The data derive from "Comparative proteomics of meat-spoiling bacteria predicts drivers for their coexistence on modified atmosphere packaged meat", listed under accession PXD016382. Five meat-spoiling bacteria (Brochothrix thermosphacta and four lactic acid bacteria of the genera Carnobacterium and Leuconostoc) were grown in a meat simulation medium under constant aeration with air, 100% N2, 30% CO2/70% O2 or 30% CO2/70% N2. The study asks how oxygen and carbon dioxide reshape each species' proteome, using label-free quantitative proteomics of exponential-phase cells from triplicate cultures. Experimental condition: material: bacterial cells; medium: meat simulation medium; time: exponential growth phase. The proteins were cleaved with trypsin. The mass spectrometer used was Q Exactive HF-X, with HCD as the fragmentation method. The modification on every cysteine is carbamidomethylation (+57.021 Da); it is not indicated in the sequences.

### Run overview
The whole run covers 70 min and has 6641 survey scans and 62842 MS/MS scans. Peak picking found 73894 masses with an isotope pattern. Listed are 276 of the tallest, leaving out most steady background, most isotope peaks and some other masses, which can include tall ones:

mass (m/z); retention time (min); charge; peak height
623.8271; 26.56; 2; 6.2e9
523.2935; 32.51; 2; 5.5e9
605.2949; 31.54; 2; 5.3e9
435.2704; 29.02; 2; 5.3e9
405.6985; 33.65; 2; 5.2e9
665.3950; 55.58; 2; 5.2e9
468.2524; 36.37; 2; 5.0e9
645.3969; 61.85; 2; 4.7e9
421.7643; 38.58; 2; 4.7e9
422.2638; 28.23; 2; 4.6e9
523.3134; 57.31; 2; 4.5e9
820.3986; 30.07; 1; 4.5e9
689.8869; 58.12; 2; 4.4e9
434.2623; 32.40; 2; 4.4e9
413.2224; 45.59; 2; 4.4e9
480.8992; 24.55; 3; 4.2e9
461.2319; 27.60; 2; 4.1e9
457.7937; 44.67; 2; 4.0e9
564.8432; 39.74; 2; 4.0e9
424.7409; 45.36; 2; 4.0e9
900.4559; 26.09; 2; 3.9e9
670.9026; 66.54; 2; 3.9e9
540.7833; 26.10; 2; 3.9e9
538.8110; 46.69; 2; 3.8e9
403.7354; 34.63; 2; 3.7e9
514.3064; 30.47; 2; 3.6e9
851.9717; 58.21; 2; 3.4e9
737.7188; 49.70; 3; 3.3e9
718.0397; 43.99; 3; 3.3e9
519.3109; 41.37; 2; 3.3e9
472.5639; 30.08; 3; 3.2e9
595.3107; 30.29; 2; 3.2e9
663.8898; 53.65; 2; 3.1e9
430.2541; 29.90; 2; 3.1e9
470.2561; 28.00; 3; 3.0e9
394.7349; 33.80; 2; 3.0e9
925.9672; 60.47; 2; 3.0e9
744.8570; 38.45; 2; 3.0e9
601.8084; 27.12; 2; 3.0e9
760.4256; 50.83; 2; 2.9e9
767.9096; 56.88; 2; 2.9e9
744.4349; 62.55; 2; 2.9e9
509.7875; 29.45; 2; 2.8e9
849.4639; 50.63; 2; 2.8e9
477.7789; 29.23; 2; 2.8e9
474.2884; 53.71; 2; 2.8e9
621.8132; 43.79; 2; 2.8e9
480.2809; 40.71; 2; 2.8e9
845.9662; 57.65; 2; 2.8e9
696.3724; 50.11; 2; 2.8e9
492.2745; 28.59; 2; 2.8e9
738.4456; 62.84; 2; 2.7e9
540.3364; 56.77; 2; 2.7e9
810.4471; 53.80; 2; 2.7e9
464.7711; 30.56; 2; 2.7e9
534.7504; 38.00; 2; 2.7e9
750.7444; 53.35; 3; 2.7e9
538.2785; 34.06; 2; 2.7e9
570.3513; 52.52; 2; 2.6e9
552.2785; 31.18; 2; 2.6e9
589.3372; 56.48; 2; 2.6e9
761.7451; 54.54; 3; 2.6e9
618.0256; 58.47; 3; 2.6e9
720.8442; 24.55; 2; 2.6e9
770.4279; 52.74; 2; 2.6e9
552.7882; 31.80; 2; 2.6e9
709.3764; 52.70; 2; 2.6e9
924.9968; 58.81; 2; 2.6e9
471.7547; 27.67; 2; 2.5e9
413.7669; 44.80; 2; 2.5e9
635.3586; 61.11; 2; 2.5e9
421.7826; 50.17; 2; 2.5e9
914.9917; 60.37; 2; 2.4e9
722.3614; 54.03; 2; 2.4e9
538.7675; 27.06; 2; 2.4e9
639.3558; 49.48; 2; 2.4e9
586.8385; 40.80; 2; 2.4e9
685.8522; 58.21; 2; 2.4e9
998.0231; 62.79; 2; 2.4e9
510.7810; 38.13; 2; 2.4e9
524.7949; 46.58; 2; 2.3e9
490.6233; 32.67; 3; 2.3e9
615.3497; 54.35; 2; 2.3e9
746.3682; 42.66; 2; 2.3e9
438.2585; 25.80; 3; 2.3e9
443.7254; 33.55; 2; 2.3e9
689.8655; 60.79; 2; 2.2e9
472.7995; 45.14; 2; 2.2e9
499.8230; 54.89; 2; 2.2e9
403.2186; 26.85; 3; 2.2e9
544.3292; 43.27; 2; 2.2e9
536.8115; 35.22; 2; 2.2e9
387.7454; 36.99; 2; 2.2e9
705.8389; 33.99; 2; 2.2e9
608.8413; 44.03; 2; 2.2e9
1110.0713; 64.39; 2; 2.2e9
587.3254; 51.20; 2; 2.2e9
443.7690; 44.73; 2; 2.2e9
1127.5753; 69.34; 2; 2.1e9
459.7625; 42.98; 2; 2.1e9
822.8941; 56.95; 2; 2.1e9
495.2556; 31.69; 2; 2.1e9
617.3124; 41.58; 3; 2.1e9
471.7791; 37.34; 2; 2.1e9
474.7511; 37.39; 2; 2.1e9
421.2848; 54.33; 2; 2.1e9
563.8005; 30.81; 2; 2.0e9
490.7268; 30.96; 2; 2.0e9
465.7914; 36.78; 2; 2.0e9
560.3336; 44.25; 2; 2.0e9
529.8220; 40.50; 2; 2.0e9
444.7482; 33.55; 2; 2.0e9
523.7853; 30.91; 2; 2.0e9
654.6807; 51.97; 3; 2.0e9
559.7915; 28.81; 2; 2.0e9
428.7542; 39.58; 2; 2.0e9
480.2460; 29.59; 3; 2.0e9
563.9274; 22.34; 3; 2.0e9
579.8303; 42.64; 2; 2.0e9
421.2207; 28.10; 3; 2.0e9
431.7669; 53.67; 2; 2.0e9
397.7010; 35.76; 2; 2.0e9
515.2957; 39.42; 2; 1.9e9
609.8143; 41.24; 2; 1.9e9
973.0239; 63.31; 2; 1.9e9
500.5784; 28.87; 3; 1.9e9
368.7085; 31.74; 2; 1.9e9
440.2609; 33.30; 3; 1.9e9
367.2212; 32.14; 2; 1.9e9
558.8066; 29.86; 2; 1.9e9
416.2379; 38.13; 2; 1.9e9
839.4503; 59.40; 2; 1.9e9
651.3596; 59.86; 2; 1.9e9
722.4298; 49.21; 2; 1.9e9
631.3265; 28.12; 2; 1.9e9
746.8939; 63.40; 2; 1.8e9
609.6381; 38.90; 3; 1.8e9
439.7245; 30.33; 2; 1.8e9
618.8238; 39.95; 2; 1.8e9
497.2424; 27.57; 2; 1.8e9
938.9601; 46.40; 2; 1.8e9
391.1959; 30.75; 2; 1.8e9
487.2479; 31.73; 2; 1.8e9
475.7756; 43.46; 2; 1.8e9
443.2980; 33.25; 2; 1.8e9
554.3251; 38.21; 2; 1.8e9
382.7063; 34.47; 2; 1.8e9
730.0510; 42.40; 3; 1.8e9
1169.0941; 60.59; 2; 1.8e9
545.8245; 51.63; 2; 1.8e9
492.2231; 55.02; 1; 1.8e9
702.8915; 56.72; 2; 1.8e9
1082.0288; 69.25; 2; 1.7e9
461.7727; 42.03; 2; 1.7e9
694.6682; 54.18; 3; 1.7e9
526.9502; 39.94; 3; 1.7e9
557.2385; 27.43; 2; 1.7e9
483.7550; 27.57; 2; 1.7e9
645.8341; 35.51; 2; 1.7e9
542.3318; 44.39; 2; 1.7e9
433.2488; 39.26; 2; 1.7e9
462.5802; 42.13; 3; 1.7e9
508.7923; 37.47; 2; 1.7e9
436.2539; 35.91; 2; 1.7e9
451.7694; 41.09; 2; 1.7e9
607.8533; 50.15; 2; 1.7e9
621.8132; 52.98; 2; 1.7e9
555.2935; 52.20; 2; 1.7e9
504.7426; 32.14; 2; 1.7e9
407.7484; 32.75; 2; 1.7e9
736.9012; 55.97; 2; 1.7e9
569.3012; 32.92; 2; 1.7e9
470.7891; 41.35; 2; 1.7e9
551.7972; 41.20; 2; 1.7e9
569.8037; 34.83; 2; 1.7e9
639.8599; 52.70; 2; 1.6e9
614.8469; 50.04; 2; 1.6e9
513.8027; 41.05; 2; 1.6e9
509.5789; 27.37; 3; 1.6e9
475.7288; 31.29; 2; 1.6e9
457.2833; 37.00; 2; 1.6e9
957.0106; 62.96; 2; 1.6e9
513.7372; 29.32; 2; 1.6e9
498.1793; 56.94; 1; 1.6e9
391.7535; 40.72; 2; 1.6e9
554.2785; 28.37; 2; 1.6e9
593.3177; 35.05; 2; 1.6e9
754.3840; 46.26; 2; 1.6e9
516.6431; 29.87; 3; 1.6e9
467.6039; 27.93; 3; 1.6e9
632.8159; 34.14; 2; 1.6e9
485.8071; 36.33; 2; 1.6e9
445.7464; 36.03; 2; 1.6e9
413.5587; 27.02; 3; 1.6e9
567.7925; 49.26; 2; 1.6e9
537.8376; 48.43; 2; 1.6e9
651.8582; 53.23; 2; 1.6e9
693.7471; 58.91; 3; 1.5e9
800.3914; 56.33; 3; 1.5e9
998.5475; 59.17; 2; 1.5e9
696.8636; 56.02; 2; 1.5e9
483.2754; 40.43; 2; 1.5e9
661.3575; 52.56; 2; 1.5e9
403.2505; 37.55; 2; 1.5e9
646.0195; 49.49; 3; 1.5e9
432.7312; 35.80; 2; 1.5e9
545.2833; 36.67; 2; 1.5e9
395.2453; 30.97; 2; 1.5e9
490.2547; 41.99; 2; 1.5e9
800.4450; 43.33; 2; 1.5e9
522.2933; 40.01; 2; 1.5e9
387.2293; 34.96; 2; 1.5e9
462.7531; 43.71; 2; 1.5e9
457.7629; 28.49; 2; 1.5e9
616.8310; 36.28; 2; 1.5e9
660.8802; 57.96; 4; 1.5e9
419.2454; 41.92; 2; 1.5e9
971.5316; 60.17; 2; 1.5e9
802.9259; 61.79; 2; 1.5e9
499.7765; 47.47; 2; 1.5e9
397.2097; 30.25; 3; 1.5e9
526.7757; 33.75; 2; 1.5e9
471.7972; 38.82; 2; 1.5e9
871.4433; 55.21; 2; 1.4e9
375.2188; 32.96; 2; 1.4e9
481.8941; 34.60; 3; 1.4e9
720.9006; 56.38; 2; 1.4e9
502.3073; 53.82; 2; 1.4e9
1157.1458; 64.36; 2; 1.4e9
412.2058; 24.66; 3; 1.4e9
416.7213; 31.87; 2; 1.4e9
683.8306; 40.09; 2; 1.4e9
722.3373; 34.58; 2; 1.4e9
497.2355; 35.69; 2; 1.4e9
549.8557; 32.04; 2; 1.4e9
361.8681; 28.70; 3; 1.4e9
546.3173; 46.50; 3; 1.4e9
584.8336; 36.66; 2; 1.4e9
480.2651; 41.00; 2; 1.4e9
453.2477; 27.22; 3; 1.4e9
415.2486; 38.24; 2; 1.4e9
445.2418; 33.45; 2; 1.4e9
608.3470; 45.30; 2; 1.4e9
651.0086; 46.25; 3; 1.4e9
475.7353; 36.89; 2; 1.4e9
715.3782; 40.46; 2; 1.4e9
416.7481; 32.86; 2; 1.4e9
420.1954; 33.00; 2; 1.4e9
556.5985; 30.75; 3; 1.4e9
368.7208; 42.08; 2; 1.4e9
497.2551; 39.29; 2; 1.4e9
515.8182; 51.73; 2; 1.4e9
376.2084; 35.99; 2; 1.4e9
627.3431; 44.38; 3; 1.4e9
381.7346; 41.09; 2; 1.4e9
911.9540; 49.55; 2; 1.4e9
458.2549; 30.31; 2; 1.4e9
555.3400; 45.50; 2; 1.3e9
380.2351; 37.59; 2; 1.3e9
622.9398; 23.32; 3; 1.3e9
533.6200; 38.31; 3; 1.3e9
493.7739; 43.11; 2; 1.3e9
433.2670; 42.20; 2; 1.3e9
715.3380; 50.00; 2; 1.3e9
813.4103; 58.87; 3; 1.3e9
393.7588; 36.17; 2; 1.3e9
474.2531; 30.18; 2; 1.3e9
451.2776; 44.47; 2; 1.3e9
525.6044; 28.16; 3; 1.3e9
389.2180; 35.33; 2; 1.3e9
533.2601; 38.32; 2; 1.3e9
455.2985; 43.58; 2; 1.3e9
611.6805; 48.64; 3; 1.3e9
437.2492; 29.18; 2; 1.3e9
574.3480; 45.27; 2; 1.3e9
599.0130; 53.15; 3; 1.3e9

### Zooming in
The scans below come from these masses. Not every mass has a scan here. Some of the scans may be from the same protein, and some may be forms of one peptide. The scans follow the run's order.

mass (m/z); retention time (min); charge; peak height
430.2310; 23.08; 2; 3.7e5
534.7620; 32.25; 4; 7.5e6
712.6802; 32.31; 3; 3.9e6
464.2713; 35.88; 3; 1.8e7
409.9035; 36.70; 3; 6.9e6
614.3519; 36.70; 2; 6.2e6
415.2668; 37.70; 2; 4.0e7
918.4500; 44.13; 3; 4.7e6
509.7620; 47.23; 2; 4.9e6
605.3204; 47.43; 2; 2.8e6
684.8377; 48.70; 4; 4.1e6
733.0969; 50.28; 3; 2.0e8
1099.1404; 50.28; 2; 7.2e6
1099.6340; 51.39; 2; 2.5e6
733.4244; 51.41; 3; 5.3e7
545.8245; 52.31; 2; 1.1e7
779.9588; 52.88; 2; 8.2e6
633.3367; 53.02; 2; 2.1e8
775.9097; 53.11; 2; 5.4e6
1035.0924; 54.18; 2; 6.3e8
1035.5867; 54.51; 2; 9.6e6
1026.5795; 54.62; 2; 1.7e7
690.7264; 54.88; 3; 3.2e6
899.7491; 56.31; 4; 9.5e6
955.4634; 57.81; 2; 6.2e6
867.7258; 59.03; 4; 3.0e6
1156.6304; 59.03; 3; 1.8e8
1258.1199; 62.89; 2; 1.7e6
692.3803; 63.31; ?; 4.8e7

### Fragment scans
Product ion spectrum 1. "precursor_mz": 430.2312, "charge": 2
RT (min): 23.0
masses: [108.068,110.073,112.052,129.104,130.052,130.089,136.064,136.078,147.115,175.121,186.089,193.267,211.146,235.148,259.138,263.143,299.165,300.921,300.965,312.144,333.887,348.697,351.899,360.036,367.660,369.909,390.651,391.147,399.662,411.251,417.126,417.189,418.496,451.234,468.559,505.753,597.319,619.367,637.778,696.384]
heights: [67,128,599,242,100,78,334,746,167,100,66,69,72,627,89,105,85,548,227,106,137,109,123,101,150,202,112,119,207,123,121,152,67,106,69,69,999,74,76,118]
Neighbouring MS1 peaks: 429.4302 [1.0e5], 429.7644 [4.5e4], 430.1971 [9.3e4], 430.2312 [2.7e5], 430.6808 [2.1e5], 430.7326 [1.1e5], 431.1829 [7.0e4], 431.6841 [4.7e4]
Identified fragments:
imm. H: 110.073
imm. Y: 136.078
y1: 175.121
a2: 235.148
b2: 263.143
y5^2: 299.165
y6^2: 348.697
y3: 411.251
y5: 597.319
y6: 696.384
Leading candidate: YVGEHVR [uncertain]

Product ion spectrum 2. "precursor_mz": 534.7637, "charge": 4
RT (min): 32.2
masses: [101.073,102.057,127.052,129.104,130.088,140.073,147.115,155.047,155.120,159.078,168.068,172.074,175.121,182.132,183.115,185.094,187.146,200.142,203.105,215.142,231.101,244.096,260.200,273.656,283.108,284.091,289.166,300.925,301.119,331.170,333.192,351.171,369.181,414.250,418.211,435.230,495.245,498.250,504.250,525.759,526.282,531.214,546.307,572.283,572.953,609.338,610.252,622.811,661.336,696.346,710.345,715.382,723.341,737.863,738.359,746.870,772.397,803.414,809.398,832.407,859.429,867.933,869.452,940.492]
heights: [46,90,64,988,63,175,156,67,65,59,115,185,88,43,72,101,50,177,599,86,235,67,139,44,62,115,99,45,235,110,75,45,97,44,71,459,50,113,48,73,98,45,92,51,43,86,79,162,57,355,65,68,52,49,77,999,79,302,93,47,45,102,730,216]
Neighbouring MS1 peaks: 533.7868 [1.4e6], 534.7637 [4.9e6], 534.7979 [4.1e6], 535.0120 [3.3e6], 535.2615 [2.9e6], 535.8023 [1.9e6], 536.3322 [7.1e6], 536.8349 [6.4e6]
Identified fragments:
imm. E: 102.057
y1: 175.121
a2: 203.105
b2: 231.101
y4^2: 273.656
internal-EGN-H2O: 283.108
y2: 289.166
internal-EGN: 301.119
y5^2: 331.170
y3: 418.211
y12^3: 498.250
b5: 531.214
y4: 546.307
y9^2: 572.283
y10^2: 622.811
y5: 661.336
y11^2: 696.346
y12-H2O^2: 737.863
y12-NH3^2: 738.359
y12^2: 746.870
y13^2: 803.414
y14-NH3^2: 859.429
y14^2: 867.933
Leading candidate: TEGNEITFTRPNDDKENR [secure]

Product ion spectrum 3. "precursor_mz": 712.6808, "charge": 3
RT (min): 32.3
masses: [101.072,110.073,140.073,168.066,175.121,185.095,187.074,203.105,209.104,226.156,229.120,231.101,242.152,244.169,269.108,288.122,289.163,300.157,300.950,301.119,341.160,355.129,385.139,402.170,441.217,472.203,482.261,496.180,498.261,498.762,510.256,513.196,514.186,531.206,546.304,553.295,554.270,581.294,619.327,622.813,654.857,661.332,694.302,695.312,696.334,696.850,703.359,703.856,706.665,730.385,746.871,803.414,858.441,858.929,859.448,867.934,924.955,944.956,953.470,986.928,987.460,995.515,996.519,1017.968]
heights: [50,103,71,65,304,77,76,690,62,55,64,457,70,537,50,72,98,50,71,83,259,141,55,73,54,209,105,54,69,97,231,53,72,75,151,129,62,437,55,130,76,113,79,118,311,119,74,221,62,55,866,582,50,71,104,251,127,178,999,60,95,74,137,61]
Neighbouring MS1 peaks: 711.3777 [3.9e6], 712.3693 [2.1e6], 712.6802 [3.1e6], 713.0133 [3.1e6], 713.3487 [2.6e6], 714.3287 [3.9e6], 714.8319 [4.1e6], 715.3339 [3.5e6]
Same neutral mass as scan 2, at another charge and at about the same time. Recurring here: scan 2's y2, y4, y5, y10^2, y11^2, y12^2, y13^2 and y14^2.
Identified fragments:
y1: 175.121
internal-EG: 187.074
a2: 203.105
b2: 231.101
b3: 288.122
y2: 289.163
internal-EGN: 301.119
b4-NH3: 385.139
b4: 402.170
b5-H2O: 513.196
b5-NH3: 514.186
b5: 531.206
y4: 546.304
y10^2: 622.813
y5: 661.332
y11^2: 696.334
precursor-H2O^3: 706.665
y12^2: 746.871
y13^2: 803.414
y14-H2O^2: 858.929
y14^2: 867.934
y15^2: 924.955
y16-NH3^2: 944.956
y16^2: 953.470
y8: 987.460
y17^2: 1017.968
Leading candidate: TEGNEITFTRPNDDKENR [secure]

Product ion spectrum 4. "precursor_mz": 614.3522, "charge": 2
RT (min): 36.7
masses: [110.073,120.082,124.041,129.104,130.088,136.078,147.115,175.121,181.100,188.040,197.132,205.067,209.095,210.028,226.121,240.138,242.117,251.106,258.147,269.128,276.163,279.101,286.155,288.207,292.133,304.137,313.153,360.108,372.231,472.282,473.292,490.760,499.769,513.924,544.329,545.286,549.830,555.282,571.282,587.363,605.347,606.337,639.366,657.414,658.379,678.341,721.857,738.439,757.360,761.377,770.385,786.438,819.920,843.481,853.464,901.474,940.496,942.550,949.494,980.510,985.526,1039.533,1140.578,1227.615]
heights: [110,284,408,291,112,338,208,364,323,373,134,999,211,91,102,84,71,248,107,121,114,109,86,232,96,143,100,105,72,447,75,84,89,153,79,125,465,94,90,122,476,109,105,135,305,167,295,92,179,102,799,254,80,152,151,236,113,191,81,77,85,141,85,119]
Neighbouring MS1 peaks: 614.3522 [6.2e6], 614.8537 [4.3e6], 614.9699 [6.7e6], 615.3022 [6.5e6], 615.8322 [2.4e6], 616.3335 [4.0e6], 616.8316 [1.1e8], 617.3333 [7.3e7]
Identified fragments:
y1: 175.121
b2-NH3: 269.128
b2: 286.155
y2: 288.207
y4: 473.292
y5: 544.329
y10^2: 549.830
precursor-H2O^2: 605.347
y6: 657.414
y8: 843.481
b9: 940.496
y9: 942.550
Leading candidate: ERVGELAANIR [secure]
Likely interfering peptide: GM[+15.9949]VPSGASTGEHEAVELR [z=3] - b2 205.067, b3 304.137, y5 587.363, y7 853.464, y9 1039.533, y10 1140.578, y11 1227.615

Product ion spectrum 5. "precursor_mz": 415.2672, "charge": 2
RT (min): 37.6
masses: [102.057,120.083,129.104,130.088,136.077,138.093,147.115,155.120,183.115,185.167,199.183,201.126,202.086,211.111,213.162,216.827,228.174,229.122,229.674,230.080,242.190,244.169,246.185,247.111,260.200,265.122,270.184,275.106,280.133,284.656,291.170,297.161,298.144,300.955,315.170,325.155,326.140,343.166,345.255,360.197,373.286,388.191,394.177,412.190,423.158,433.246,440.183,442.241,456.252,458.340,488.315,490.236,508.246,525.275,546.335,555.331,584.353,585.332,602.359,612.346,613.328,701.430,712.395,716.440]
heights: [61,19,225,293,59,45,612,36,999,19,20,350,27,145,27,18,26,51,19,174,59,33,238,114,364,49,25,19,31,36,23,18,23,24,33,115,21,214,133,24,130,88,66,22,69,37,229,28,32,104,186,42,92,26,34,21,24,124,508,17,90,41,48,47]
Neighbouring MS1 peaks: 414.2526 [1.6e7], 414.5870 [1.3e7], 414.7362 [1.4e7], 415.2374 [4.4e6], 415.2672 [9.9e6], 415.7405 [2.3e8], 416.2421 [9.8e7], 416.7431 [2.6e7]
Identified fragments:
y1-H2O: 129.104
y1-NH3: 130.088
y1: 147.115
b2-H2O: 183.115
b2: 201.126
internal-SGG: 202.086
y2-H2O: 228.174
y2: 246.185
internal-VAV: 270.184
b4-H2O: 297.161
b4: 315.170
y3: 345.255
b7: 584.353
y8: 716.440
Leading candidate: LSGGVAVVK [probable]; or IGIIAASGK [outside chance]
Likely interfering peptide: EVNDILK [z=2] - b2 229.122, y2 260.200, b3 343.166, y3 373.286, y4 488.315, y5 602.359, y6 701.430

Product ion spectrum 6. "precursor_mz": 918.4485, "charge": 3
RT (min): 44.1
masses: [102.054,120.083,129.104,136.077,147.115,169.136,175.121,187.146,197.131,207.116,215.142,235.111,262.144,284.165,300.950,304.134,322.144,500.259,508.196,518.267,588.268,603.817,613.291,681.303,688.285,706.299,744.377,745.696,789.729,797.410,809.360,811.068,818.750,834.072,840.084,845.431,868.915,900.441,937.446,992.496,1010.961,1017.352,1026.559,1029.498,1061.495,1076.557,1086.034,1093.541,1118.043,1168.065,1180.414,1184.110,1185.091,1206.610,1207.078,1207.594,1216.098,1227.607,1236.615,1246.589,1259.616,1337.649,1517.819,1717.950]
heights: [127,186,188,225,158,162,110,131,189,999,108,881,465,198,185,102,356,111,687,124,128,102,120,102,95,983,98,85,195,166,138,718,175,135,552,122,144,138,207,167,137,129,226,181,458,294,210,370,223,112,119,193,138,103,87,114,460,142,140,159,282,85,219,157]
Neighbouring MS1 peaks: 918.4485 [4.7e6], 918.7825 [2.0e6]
Identified fragments:
imm. F: 120.083
y1-H2O: 129.104
y1: 147.115
internal-PV-CO: 169.136
internal-IT-CO: 187.146
internal-PV: 197.131
a2: 207.116
internal-IT: 215.142
b2: 235.111
y2: 262.144
internal-SPV: 284.165
b3-H2O: 304.134
b3: 322.144
b5-H2O: 500.259
b5: 518.267
y5: 588.268
y10^2: 603.817
y6: 744.377
y21^3: 811.068
y22^3: 840.084
y7: 845.431
y15^2: 868.915
y16^2: 937.446
y8: 992.496
y17^2: 1010.961
y18-CH4SO^2: 1029.498
y18^2: 1061.495
y19-CH4SO^2: 1086.034
y9: 1093.541
y19^2: 1118.043
y10: 1206.610
y21-H2O^2: 1207.078
y21-NH3^2: 1207.594
y21^2: 1216.098
y22-CH4SO^2: 1227.607
b11: 1246.589
y22^2: 1259.616
Leading candidate: SFSPVITM[+15.9949]HTEGNEITFTRPNDDK picked at isotope +1 [secure]

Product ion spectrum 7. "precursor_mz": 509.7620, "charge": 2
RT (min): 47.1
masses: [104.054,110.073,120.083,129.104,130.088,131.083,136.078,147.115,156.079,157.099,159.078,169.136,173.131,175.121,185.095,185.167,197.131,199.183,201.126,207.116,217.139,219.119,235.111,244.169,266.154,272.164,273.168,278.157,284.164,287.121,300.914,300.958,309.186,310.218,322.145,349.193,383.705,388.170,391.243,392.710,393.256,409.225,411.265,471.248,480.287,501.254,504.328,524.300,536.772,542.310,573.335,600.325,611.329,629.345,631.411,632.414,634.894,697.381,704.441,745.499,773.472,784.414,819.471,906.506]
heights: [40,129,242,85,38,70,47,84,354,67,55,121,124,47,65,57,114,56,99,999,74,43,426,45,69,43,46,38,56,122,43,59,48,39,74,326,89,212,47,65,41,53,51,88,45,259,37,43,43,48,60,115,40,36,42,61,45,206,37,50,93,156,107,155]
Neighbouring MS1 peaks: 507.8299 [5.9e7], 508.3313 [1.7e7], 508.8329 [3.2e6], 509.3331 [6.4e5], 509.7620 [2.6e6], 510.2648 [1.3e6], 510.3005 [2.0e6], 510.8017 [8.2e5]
Identified fragments:
imm. M: 104.054
imm. H: 110.073
imm. F: 120.083
y1: 156.079
internal-SP-CO: 157.099
internal-PV-CO: 169.136
internal-SP: 185.095
internal-PV: 197.131
a2: 207.116
b2: 235.111
internal-SPV-H2O: 266.154
internal-SPV: 284.164
y2: 287.121
internal-PVI: 310.218
b3: 322.145
y6^2: 349.193
y7-H2O^2: 383.705
y3: 388.170
y7^2: 392.710
internal-PVIT: 411.265
y4: 501.254
internal-PVITM: 542.310
y5: 600.325
y6: 697.381
y7: 784.414
Leading candidate: SFSPVITMH [secure]

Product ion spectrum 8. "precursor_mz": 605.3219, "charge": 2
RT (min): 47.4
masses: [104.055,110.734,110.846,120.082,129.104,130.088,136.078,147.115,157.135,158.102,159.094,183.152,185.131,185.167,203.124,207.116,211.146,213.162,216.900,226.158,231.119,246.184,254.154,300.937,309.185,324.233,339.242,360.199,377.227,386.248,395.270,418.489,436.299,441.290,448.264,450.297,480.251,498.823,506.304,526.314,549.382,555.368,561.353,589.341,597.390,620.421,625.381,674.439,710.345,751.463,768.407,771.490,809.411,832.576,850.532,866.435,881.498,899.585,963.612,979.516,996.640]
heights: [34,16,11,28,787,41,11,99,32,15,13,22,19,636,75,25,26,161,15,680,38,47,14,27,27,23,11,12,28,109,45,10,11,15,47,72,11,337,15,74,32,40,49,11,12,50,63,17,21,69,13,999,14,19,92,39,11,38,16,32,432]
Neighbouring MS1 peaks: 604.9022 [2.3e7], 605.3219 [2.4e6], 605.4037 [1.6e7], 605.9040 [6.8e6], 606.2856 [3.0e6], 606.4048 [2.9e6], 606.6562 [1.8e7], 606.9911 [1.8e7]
Identified fragments:
imm. M: 104.055
imm. F: 120.082
y1-H2O: 129.104
y1-NH3: 130.088
y1: 147.115
a2: 203.124
b2: 231.119
y4: 480.251
y6: 710.345
y7: 809.411
y8: 866.435
y9: 979.516
Leading candidate: MVIGVTEGFEK [probable]

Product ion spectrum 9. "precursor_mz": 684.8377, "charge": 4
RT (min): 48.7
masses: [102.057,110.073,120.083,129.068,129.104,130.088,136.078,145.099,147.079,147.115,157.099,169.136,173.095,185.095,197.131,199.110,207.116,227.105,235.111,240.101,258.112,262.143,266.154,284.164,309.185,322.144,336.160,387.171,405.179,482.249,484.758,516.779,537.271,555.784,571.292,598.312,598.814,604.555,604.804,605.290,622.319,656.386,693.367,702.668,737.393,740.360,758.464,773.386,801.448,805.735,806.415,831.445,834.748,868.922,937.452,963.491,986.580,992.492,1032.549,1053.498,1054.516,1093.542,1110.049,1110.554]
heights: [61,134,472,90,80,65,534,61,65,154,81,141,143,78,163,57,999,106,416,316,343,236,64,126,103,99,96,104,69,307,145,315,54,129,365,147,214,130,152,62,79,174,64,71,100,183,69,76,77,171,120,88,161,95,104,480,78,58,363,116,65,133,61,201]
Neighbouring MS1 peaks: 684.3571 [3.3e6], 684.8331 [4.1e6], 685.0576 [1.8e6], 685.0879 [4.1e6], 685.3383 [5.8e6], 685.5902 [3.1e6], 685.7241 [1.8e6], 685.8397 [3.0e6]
Identified fragments:
imm. E: 102.057
imm. H: 110.073
imm. F: 120.083
y1-H2O: 129.104
y1-NH3: 130.088
y1: 147.115
a2: 207.116
b2: 235.111
y2: 262.143
internal-SPV-H2O: 266.154
internal-SPV: 284.164
b3: 322.144
y21^4: 604.555
y21^4 13C: 604.804
y18^3: 702.668
y19^3: 740.360
y20^3: 773.386
y21^3: 805.735
y22^3: 834.748
y15^2: 868.922
y16^2: 937.452
y8: 992.492
y18^2: 1053.498
y9: 1093.542
Leading candidate: SFSPVITMHTEGNEITFTRPNDDK [probable]
Likely interfering peptide: EQFPESIDQFK [z=2] - b2 258.112, b3 405.179, y4 537.271, y6 737.393, y8 963.491

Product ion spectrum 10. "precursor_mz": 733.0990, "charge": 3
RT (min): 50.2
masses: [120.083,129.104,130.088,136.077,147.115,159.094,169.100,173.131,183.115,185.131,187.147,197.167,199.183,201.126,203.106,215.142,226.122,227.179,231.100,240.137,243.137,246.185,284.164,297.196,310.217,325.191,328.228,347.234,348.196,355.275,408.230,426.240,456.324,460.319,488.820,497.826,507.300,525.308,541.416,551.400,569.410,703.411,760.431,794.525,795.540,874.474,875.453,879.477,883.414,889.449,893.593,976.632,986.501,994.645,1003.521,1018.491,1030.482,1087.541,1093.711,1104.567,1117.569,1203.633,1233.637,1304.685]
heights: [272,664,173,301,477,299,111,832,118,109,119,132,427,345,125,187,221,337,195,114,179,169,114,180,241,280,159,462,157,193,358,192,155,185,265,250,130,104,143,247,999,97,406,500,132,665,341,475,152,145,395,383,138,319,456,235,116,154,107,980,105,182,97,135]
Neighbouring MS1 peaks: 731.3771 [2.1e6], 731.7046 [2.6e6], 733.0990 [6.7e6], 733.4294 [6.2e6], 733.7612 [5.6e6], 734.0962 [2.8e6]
Identified fragments:
y1-H2O: 129.104
y1-NH3: 130.088
y1: 147.115
internal-PA: 169.100
internal-VT-CO: 173.131
internal-VT-H2O: 183.115
internal-IT-CO: 187.147
internal-II-CO: 199.183
internal-VT: 201.126
internal-TE-CO: 203.106
internal-IT: 215.142
internal-PAG: 226.122
internal-II: 227.179
internal-TE: 231.100
internal-EI: 243.137
y2: 246.185
internal-IIT-H2O: 310.217
internal-PAGV: 325.191
internal-IIT: 328.228
y3: 347.234
b3: 355.275
internal-PAGVT: 426.240
b4: 456.324
y4: 460.319
b10-H2O^2: 488.820
b10^2: 497.826
internal-PAGVTV: 525.308
a5: 541.416
b5-H2O: 551.400
b5: 569.410
y6: 703.411
y7: 760.431
b8: 794.525
y8: 874.474
b9: 893.593
b10-H2O: 976.632
y9-NH3: 986.501
b10: 994.645
y9: 1003.521
y10-NH3: 1087.541
b11: 1093.711
y10: 1104.567
y11: 1203.633
y12: 1304.685
Leading candidate: KIITIPAGVTVTENGNEITVK [secure]

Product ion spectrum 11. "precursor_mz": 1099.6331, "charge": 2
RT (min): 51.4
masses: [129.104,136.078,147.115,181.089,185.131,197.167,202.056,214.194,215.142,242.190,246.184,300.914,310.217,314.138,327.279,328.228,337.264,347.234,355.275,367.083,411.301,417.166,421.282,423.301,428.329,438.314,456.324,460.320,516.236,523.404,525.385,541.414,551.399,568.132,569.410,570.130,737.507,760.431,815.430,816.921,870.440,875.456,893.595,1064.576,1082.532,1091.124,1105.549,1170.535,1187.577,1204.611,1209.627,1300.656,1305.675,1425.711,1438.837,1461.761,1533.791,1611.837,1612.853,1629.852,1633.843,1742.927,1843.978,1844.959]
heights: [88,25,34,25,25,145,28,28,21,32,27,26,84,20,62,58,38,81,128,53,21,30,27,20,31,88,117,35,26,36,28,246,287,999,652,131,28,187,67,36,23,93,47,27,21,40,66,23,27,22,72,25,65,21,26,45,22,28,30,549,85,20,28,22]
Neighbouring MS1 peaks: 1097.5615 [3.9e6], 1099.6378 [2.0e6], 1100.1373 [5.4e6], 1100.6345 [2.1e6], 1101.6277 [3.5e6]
Relative to scan 10, the neutral mass is about 0.98 Da heavier. Recurring here: that scan's b4, b5, b9, y1, y2, y3, y4 and y7. Shifted by that mass: scan 10's y8 to 875.456, y10 to 1105.549, y11 to 1204.611, y12 to 1305.675.
Identified fragments:
y1-H2O: 129.104
y1: 147.115
a2: 214.194
internal-IT: 215.142
b2: 242.190
y2: 246.184
internal-IIT-H2O: 310.217
a3: 327.279
internal-IIT: 328.228
b3-H2O: 337.264
y3: 347.234
b3: 355.275
a4: 428.329
b4-H2O: 438.314
b4: 456.324
y4: 460.320
a5: 541.414
b5-H2O: 551.399
b5: 569.410
b7: 737.507
y7: 760.431
y16^2: 815.430
y8: 875.456
b9: 893.595
precursor-NH3^2: 1091.124
y10: 1105.549
y11: 1204.611
y12: 1305.675
b14: 1438.837
y14: 1461.761
y16-H2O: 1611.837
y16-H2O 13C: 1612.853
y16: 1629.852
y17: 1742.927
y18: 1843.978
Leading candidate: KIITIPAGVTVTEN[+0.9840]GNEITVK [secure]

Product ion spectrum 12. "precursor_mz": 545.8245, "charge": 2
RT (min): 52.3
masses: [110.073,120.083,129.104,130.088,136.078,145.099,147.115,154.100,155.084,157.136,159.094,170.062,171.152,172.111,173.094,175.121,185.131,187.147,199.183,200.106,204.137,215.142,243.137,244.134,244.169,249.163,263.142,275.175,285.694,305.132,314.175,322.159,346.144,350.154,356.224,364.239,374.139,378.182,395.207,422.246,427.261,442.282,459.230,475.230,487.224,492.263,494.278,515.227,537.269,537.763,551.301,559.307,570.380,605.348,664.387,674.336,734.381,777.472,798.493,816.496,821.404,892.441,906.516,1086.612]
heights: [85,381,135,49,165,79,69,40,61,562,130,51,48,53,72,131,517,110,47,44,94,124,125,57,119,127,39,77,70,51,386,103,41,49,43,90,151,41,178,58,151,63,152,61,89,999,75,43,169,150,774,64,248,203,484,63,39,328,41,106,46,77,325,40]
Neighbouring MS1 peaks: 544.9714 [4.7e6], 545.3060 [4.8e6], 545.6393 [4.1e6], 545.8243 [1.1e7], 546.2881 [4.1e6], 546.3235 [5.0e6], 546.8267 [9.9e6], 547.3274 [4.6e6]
Identified fragments:
imm. Y: 136.078
a2: 157.136
y1: 175.121
b2: 185.131
internal-LE-CO: 215.142
internal-LE: 243.137
b3: 314.175
internal-LEL: 356.224
y3-NH3: 378.182
y3: 395.207
b4: 427.261
y4: 494.278
y5: 551.301
y6: 664.387
y7: 777.472
y8: 906.516
Leading candidate: ALELIGVGYR [secure]

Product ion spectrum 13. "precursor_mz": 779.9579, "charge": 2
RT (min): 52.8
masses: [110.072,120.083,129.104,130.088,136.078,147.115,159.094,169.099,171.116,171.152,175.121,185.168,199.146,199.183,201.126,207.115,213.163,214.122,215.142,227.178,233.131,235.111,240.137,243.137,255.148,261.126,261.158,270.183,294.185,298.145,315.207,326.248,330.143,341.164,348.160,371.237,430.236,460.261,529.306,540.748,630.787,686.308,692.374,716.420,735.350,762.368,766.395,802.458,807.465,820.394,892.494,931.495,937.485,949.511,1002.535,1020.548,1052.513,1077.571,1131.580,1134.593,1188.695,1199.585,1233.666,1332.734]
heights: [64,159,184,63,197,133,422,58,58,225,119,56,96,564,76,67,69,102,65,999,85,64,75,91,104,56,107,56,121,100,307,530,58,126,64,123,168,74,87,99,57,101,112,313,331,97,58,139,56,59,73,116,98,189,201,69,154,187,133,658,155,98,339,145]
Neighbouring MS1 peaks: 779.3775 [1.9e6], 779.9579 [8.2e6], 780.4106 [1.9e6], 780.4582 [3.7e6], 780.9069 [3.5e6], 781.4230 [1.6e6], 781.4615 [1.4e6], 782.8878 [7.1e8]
Identified fragments:
y1-H2O: 129.104
y1-NH3: 130.088
imm. Y: 136.078
y1: 147.115
internal-PA: 169.099
internal-VV-CO: 171.152
internal-IV-CO: 185.168
internal-VV: 199.146
a2: 199.183
y2-NH3: 201.126
internal-IV: 213.163
internal-VGG: 214.122
b2: 227.178
y3: 315.207
b3: 326.248
y4: 430.236
y5: 529.306
y6: 692.374
y8: 892.494
y9-H2O: 931.495
y9: 949.511
y10-H2O: 1002.535
y10: 1020.548
y11: 1077.571
y12: 1134.593
y13: 1233.666
y14: 1332.734
Leading candidate: LIVVGGAGSLYVDPAK [secure]
Likely interfering peptide: ATWFDGVSAYAQGGK [z=2] - y3 261.158, y5 460.261, y10 937.485, y11 1052.513, y12 1199.585

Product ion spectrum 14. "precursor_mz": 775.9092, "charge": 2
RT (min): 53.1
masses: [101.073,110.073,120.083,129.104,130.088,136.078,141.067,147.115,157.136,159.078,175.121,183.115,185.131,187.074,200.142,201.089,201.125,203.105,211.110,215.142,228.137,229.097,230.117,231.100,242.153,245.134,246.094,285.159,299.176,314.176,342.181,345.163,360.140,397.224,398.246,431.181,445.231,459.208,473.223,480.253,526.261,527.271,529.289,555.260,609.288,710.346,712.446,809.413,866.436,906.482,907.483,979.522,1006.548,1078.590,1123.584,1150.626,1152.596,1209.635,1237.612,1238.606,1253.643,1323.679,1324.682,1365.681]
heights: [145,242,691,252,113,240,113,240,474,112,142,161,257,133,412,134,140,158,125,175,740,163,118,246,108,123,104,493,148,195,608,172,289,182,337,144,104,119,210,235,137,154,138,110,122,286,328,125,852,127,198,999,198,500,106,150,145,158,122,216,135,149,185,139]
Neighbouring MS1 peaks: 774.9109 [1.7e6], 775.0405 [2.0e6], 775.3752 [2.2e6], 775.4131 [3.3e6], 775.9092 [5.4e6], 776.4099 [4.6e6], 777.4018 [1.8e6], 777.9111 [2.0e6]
Against scan 8, the neutral mass is about 341.17 Da heavier. Shared peaks include that scan's y1, y4, y6, y7, y8 and y9.
Identified fragments:
imm. F: 120.083
y1-H2O: 129.104
y1-NH3: 130.088
y1: 147.115
internal-EG-CO: 159.078
internal-VT-H2O: 183.115
internal-EG: 187.074
a2: 200.142
internal-VT: 201.125
internal-TE-CO: 203.105
b2-NH3: 211.110
b2: 228.137
internal-NN: 229.097
internal-TE: 231.100
internal-NM: 246.094
b3: 342.181
internal-NMV: 345.163
internal-NNM: 360.140
a4: 445.231
internal-NNMV: 459.208
b4: 473.223
y4: 480.253
y6: 710.346
y7: 809.413
y8: 866.436
y9: 979.522
y10: 1078.590
y11: 1209.635
y12: 1323.679
y12 13C: 1324.682
Leading candidate: LNNMVIGVTEGFEK [secure]

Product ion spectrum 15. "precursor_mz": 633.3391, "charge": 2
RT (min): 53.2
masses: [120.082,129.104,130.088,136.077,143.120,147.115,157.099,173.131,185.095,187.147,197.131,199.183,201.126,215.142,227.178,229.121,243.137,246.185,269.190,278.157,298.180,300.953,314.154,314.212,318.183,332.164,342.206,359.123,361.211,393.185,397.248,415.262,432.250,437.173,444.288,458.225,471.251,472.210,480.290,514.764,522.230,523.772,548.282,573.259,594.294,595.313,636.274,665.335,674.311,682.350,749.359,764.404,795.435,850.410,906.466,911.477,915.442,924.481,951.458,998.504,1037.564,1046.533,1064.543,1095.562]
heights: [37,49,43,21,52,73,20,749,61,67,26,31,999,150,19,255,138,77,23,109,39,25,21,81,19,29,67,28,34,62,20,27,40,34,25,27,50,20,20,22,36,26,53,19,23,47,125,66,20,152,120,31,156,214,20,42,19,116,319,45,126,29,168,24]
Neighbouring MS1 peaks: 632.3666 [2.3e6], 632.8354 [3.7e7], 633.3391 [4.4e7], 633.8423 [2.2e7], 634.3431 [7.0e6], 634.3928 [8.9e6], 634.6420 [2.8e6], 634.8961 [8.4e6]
Identified fragments:
y1-H2O: 129.104
y1-NH3: 130.088
imm. Y: 136.077
y1: 147.115
internal-IL-CO: 199.183
a2: 201.126
internal-LE-CO: 215.142
internal-IL: 227.178
b2: 229.121
internal-LE: 243.137
y2: 246.185
a3: 314.212
b3: 342.206
y3: 361.211
y4: 432.250
internal-SYAD: 437.173
b4: 471.251
y5: 595.313
y6: 682.350
y7: 795.435
y8-H2O: 906.466
y8: 924.481
y9: 1037.564
Leading candidate: DILEISYADVK [probable]
Likely interfering peptide: SLLTTLNEDMK [z=2] - y2 278.157, y3 393.185, b4 415.262, y4 522.230, y5 636.274, y6 749.359, y7 850.410, y8 951.458, y9 1064.543

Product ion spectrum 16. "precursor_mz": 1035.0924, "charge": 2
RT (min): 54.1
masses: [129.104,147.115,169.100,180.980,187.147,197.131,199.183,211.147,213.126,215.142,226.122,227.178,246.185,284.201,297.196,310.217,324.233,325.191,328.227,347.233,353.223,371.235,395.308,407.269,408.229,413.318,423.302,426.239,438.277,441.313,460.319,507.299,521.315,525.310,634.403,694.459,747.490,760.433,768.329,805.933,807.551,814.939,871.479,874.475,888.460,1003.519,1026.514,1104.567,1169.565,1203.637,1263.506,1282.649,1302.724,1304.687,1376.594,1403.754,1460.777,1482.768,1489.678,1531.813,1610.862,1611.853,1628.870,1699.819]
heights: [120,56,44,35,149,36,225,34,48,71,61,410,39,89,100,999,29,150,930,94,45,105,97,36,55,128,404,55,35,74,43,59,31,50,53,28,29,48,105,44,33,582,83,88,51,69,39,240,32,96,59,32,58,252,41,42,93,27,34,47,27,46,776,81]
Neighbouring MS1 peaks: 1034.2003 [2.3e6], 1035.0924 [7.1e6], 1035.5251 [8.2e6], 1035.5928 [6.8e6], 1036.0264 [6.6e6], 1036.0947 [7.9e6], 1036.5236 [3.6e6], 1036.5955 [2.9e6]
Relative to scan 10, this peptide measures about 128.10 Da lighter. Shared peaks include that scan's y3, y4, y7, y8, y9, y10, y11 and y12. Shifted by that mass: that scan's b4 to 328.227 (b3 here), b5 to 441.313 (b4 here).
Identified fragments:
y1-H2O: 129.104
y1: 147.115
internal-PA: 169.100
internal-IT-CO: 187.147
internal-IT-H2O: 197.131
a2: 199.183
internal-IP: 211.147
internal-IT: 215.142
internal-PAG: 226.122
b2: 227.178
y2: 246.185
b3-H2O: 310.217
internal-PAGV: 325.191
b3: 328.227
y3: 347.233
a4: 413.318
b4-H2O: 423.302
internal-PAGVT: 426.239
b4: 441.313
y4: 460.319
internal-PAGVTV: 525.310
b8-H2O: 747.490
y7: 760.433
y16-H2O^2: 805.933
y16^2: 814.939
y17^2: 871.479
y8: 874.475
y9: 1003.519
y10: 1104.567
y11: 1203.637
y12: 1304.687
y13: 1403.754
y14: 1460.777
y15: 1531.813
y16-H2O: 1610.862
y16-NH3: 1611.853
y16: 1628.870
Leading candidate: IITIPAGVTVTENGNEITVK [secure]

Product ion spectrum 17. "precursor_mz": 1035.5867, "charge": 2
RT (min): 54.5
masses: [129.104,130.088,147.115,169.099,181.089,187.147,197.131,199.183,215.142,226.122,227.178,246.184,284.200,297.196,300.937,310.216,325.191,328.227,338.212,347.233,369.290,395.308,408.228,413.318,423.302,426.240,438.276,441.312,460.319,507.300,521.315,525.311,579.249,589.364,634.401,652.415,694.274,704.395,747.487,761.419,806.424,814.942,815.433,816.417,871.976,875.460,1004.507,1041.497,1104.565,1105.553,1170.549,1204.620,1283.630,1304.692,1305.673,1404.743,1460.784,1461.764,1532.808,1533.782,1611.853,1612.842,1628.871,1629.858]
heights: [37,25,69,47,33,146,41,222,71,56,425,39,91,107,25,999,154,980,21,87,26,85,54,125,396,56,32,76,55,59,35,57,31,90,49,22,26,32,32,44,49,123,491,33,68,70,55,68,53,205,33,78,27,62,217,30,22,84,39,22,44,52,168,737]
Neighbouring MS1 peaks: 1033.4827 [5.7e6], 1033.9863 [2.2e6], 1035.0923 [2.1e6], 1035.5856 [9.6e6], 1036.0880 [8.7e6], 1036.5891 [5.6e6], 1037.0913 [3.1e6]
Compared with scan 16, this peptide measures about 0.99 Da heavier. Recurring here: scan 16's b2, b3, b4, y1, y2, y3 and y4. Shifted by that mass: that scan's y7 to 761.419, y8 to 875.460, y9 to 1004.507, y10 to 1105.553, y11 to 1204.620.
Identified fragments:
y1-H2O: 129.104
y1-NH3: 130.088
y1: 147.115
internal-PA: 169.099
internal-IT-CO: 187.147
internal-IT-H2O: 197.131
a2: 199.183
internal-IT: 215.142
internal-PAG: 226.122
b2: 227.178
y2: 246.184
b3-H2O: 310.216
internal-PAGV: 325.191
b3: 328.227
y3: 347.233
a4: 413.318
b4-H2O: 423.302
internal-PAGVT: 426.240
b4: 441.312
y4: 460.319
internal-PAGVTV: 525.311
y5: 589.364
y6: 704.395
b8-H2O: 747.487
y7: 761.419
y16-H2O^2: 806.424
y16^2: 815.433
y17^2: 871.976
y8: 875.460
y9: 1004.507
y10: 1105.553
y11: 1204.620
y12: 1305.673
y13: 1404.743
y14: 1461.764
y15: 1532.808
y16-H2O: 1611.853
y16-NH3: 1612.842
y16: 1629.858
Leading candidate: IITIPAGVTVTENGN[+0.9840]EITVK [secure]

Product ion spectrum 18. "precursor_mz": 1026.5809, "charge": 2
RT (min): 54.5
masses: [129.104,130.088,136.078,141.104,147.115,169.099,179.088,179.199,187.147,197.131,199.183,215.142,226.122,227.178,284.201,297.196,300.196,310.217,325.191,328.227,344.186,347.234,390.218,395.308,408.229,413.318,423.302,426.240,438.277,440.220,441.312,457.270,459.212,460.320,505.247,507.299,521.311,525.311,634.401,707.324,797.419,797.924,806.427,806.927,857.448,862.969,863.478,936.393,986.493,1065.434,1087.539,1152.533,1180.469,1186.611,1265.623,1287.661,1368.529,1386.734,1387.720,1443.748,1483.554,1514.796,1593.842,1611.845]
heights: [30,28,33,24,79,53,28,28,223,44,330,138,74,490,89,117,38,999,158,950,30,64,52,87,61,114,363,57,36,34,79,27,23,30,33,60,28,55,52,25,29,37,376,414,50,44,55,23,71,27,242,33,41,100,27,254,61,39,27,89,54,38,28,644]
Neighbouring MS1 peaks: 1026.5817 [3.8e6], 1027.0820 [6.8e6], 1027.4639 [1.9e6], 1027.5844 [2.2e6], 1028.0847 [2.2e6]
Identified fragments:
y1-H2O: 129.104
y1-NH3: 130.088
internal-PA-CO: 141.104
y1: 147.115
internal-PA: 169.099
internal-IT-CO: 187.147
internal-IT-H2O: 197.131
a2: 199.183
internal-IT: 215.142
internal-PAG: 226.122
b2: 227.178
internal-VTV: 300.196
b3-H2O: 310.217
internal-PAGV: 325.191
b3: 328.227
internal-EIT: 344.186
y3: 347.234
a4: 413.318
b4-H2O: 423.302
internal-PAGVT: 426.240
b4: 441.312
y4: 460.320
internal-PAGVTV: 525.311
y16-H2O^2: 797.419
y16-H2O^2 13C: 797.924
y16^2: 806.427
y16^2 13C: 806.927
y8: 857.448
y17^2: 862.969
y17^2 13C: 863.478
y9: 986.493
y10: 1087.539
y11: 1186.611
y12: 1287.661
y13: 1386.734
y14: 1443.748
y15: 1514.796
y16-H2O: 1593.842
y16: 1611.845
Leading candidate: IITIPAGVTVTEN[-17.0265]GNEITVK [outside chance]; or IITIPAGVTVTENGN[-17.0265]EITVK [outside chance]

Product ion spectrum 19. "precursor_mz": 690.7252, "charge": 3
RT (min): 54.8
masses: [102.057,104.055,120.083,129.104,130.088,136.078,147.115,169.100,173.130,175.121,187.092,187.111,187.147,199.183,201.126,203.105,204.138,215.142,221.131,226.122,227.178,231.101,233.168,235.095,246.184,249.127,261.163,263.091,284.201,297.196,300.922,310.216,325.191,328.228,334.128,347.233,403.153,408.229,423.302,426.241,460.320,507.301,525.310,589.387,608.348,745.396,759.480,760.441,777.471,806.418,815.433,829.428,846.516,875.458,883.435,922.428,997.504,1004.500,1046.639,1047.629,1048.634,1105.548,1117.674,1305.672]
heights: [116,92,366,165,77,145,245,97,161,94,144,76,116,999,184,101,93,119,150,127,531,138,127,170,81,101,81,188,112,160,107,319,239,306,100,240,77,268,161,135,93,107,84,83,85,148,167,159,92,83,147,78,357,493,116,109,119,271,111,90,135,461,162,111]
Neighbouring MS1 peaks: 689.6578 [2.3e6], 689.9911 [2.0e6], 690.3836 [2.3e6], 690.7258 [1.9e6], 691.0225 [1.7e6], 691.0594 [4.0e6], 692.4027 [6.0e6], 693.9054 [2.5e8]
The same neutral mass as scan 17, at another charge and at about the same time. A modification may sit on another residue here, which would move the fragments between the two sites. Recurring here: that scan's y2, y3, y4, y8, y9, y10, y12 and y16^2.
Identified fragments:
imm. E: 102.057
y1-H2O: 129.104
y1-NH3: 130.088
y1: 147.115
internal-PA: 169.100
internal-VT-CO: 173.130
internal-IT-CO: 187.147
a2: 199.183
internal-VT: 201.126
internal-TE-CO: 203.105
internal-IT: 215.142
internal-PAG: 226.122
b2: 227.178
internal-TE: 231.101
y2: 246.184
b3-H2O: 310.216
internal-PAGV: 325.191
b3: 328.228
y3: 347.233
internal-TEN[+0.9840]G: 403.153
b4-H2O: 423.302
internal-PAGVT: 426.241
y4: 460.320
internal-PAGVTV: 525.310
y16-H2O^2: 806.418
y16^2: 815.433
y8: 875.458
y9: 1004.500
y10: 1105.548
y12: 1305.672
Leading candidate: IITIPAGVTVTEN[+0.9840]GNEITVK [secure]

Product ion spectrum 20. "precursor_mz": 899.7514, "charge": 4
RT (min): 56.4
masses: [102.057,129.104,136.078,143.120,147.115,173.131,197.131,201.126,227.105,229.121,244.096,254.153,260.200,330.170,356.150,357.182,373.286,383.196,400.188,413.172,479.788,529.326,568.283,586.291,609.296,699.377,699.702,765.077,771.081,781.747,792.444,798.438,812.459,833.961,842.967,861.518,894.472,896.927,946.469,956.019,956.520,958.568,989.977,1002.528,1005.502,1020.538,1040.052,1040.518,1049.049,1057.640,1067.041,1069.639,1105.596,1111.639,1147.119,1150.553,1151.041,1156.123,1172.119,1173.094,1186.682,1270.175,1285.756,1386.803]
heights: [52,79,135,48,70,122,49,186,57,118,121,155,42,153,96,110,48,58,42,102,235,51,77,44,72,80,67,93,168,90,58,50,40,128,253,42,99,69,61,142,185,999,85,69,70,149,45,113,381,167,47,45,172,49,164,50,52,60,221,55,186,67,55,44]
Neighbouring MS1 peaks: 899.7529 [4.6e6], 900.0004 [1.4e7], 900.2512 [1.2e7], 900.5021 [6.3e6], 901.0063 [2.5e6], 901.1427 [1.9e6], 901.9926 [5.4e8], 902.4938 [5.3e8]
Identified fragments:
imm. E: 102.057
y1-H2O: 129.104
imm. Y: 136.078
y1: 147.115
internal-TV-CO: 173.131
internal-PV: 197.131
internal-TV: 201.126
internal-PE: 227.105
internal-VE: 229.121
y2: 260.200
internal-TVE: 330.170
internal-PEE: 356.150
y3: 373.286
internal-PSNT: 400.188
internal-PEEG: 413.172
y9^2: 479.788
y10^2: 529.326
internal-PSNTSV: 586.291
b19^3: 699.702
b21^3: 771.081
b14^2: 792.444
b15-H2O^2: 833.961
b15^2: 842.967
y8: 861.518
b17^2: 956.019
b17^2 13C: 956.520
y9: 958.568
b18^2: 1020.538
b19-H2O^2: 1040.052
b19^2: 1049.049
y10: 1057.640
b20^2: 1105.596
b10: 1111.639
b21-H2O^2: 1147.119
b21^2: 1156.123
y11: 1186.682
b23^2: 1270.175
y12: 1285.756
y13: 1386.803
Leading candidate: KLVLNVGYSHPVEFTPEEGITVEVPSNTSVIIK [probable]

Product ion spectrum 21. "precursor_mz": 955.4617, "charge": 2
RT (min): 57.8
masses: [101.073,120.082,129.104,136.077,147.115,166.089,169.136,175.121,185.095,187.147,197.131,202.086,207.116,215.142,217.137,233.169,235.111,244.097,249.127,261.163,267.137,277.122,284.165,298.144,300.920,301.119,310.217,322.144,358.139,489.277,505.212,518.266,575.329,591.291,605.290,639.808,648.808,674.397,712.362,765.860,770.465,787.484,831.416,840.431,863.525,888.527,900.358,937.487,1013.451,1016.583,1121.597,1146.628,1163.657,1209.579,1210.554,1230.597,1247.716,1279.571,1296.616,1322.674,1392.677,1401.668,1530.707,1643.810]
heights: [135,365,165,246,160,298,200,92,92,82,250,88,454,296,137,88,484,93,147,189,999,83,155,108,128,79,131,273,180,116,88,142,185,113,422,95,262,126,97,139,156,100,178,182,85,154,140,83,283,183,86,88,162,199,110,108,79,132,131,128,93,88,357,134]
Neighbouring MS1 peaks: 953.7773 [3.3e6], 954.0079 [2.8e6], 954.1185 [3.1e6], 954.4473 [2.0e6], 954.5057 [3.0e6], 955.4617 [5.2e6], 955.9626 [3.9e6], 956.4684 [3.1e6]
Relative to scan 9, the neutral mass is about 826.41 Da lighter. The peaks in common include scan 9's b2 and b3. Moved by the same mass: scan 9's y9 to 267.137 (y2 here).
Identified fragments:
imm. F: 120.082
y1: 166.089
a2: 207.116
b2: 235.111
y2-H2O: 249.127
y2: 267.137
internal-SPV: 284.165
internal-EGN: 301.119
internal-PVI: 310.217
b3: 322.144
b5: 518.266
b14^2: 765.860
b11: 1230.597
y11: 1279.571
b13: 1401.668
b14: 1530.707
Leading candidate: SFSPVITMHTEGNEITF [secure]

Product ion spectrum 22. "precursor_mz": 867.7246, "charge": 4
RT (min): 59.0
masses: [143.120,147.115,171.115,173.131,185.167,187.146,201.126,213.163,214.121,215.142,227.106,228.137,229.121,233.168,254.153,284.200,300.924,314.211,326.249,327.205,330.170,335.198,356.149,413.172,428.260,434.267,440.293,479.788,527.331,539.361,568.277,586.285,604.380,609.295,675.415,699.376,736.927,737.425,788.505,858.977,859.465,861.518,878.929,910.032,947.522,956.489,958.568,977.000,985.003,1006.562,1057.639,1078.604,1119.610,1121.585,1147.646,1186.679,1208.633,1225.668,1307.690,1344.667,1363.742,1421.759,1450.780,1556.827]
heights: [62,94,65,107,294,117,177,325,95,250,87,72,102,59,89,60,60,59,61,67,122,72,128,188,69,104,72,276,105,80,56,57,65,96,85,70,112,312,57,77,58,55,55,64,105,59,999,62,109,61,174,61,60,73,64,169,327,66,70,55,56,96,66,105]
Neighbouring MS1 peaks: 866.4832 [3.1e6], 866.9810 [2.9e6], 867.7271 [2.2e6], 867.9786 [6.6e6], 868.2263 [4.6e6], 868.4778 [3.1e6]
Against scan 20, the neutral mass is about 128.11 Da lighter. The peaks in common include that scan's y1, y8, y9, y9^2, y10 and y11. Shifted by that mass, divided by the ion's charge: scan 20's b18^2 to 956.489 (b17^2 here), b19^2 to 985.003 (b18^2 here).
Identified fragments:
internal-GI-CO: 143.120
y1: 147.115
internal-GI: 171.115
internal-TV-CO: 173.131
a2: 185.167
y3^2: 187.146
internal-TV: 201.126
b2: 213.163
internal-NV: 214.121
internal-PE: 227.106
internal-LN: 228.137
internal-VE: 229.121
b3: 326.249
internal-VLN: 327.205
internal-TVE: 330.170
internal-PEE: 356.149
internal-PEEG: 413.172
b4: 440.293
y9^2: 479.788
b5: 539.361
y8: 861.518
y18-H2O^2: 947.522
b17^2: 956.489
y9: 958.568
b18^2: 985.003
y10: 1057.639
y11: 1186.679
b14: 1556.827
Leading candidate: LVLNVGYSHPVEFTPEEGITVEVPSNTSVIIK [probable]
Likely interfering peptide: TLVNVSDSMIAGIVTSK [z=2] - b2 215.142, b3 314.211, y3 335.198, y4 434.267, y7 675.415, y12 1208.633

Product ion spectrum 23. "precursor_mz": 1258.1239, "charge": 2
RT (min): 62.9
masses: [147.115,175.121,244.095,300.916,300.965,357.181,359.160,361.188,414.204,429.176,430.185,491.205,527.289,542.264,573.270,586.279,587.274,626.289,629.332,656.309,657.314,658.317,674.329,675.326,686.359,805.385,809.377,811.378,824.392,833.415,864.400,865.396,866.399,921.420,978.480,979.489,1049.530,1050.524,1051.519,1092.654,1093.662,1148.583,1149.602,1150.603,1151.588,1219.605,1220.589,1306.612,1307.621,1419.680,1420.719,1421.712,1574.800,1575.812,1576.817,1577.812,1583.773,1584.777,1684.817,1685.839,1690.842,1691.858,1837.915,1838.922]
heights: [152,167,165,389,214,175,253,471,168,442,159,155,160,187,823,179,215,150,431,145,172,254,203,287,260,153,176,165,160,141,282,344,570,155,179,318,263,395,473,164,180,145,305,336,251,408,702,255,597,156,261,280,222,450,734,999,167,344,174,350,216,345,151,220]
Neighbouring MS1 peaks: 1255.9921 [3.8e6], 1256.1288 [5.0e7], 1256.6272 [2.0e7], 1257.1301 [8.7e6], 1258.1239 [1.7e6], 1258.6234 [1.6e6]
Identified fragments:
y1: 175.121
y3: 361.188
b4: 429.176
b5: 542.264
y5: 573.270
b6-NH3: 626.289
y6: 686.359
b7-H2O: 811.378
y7: 833.415
y11: 1219.605
y12: 1306.612
y12 13C: 1307.621
y13: 1419.680
Leading candidate: ANNEITWTYLSPSAMFLPDGER picked at isotope +3 [probable]

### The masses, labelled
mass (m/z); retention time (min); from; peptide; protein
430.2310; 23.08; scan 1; YVGEHVR (only a guess); rplF, if the peptide is right
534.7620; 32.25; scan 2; TEGNEITFTRPNDDKENR; rplF
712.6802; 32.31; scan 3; TEGNEITFTRPNDDKENR; rplF
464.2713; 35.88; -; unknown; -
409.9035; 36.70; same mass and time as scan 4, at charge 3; ERVGELAANIR; rplF
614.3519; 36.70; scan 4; ERVGELAANIR; rplF
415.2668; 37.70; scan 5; LSGGVAVVK; -
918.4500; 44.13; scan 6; SFSPVITM[+15.9949]HTEGNEITFTRPNDDK picked at isotope +1; rplF
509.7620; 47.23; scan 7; SFSPVITMH; rplF
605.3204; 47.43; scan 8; MVIGVTEGFEK; rplF
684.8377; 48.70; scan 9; SFSPVITMHTEGNEITFTRPNDDK; rplF
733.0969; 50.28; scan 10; KIITIPAGVTVTENGNEITVK; rplF
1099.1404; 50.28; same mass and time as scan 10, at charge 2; KIITIPAGVTVTENGNEITVK; rplF
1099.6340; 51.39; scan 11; KIITIPAGVTVTEN[+0.9840]GNEITVK; rplF
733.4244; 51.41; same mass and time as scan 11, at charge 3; KIITIPAGVTVTEN[+0.9840]GNEITVK; rplF
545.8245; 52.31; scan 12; ALELIGVGYR; rplF
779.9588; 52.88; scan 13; LIVVGGAGSLYVDPAK; NAD(P)-dependent oxidoreductase (A0AAW9JXH1)
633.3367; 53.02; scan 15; DILEISYADVK; NAD(P)-dependent oxidoreductase (A0AAW9JXH1)
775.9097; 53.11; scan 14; LNNMVIGVTEGFEK; rplF
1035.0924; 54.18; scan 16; IITIPAGVTVTENGNEITVK; rplF
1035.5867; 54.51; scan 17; IITIPAGVTVTENGN[+0.9840]EITVK; rplF
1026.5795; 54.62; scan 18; IITIPAGVTVTEN[-17.0265]GNEITVK (only a guess); rplF, if the peptide is right
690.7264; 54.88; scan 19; IITIPAGVTVTEN[+0.9840]GNEITVK; rplF
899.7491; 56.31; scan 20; KLVLNVGYSHPVEFTPEEGITVEVPSNTSVIIK; rplF
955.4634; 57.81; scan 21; SFSPVITMHTEGNEITF; rplF
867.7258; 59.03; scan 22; LVLNVGYSHPVEFTPEEGITVEVPSNTSVIIK; rplF
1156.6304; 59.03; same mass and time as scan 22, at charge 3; LVLNVGYSHPVEFTPEEGITVEVPSNTSVIIK; rplF
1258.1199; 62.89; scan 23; ANNEITWTYLSPSAMFLPDGER picked at isotope +3; NAD(P)-dependent oxidoreductase (A0AAW9JXH1)
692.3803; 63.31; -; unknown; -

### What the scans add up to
- Scans 2, 3, 4, 6, 7, 8, 9, 10, 11, 12, 14, 16, 17, 19, 20, 21 and 22: 12 peptides of Large ribosomal subunit protein uL6 (rplF, A0AAW9K4H2). These scans cover residues 7-27, 36-62, 72-95, 102-134 and 139-149 of its 178 residues. Scans 1 and 18 may belong here too.
- Scans 13, 15 and 23: 3 peptides of NAD(P)-dependent oxidoreductase (RAK27_11660, A0AAW9JXH1). These scans cover residues 48-58, 96-111 and 141-162 of its 211 residues.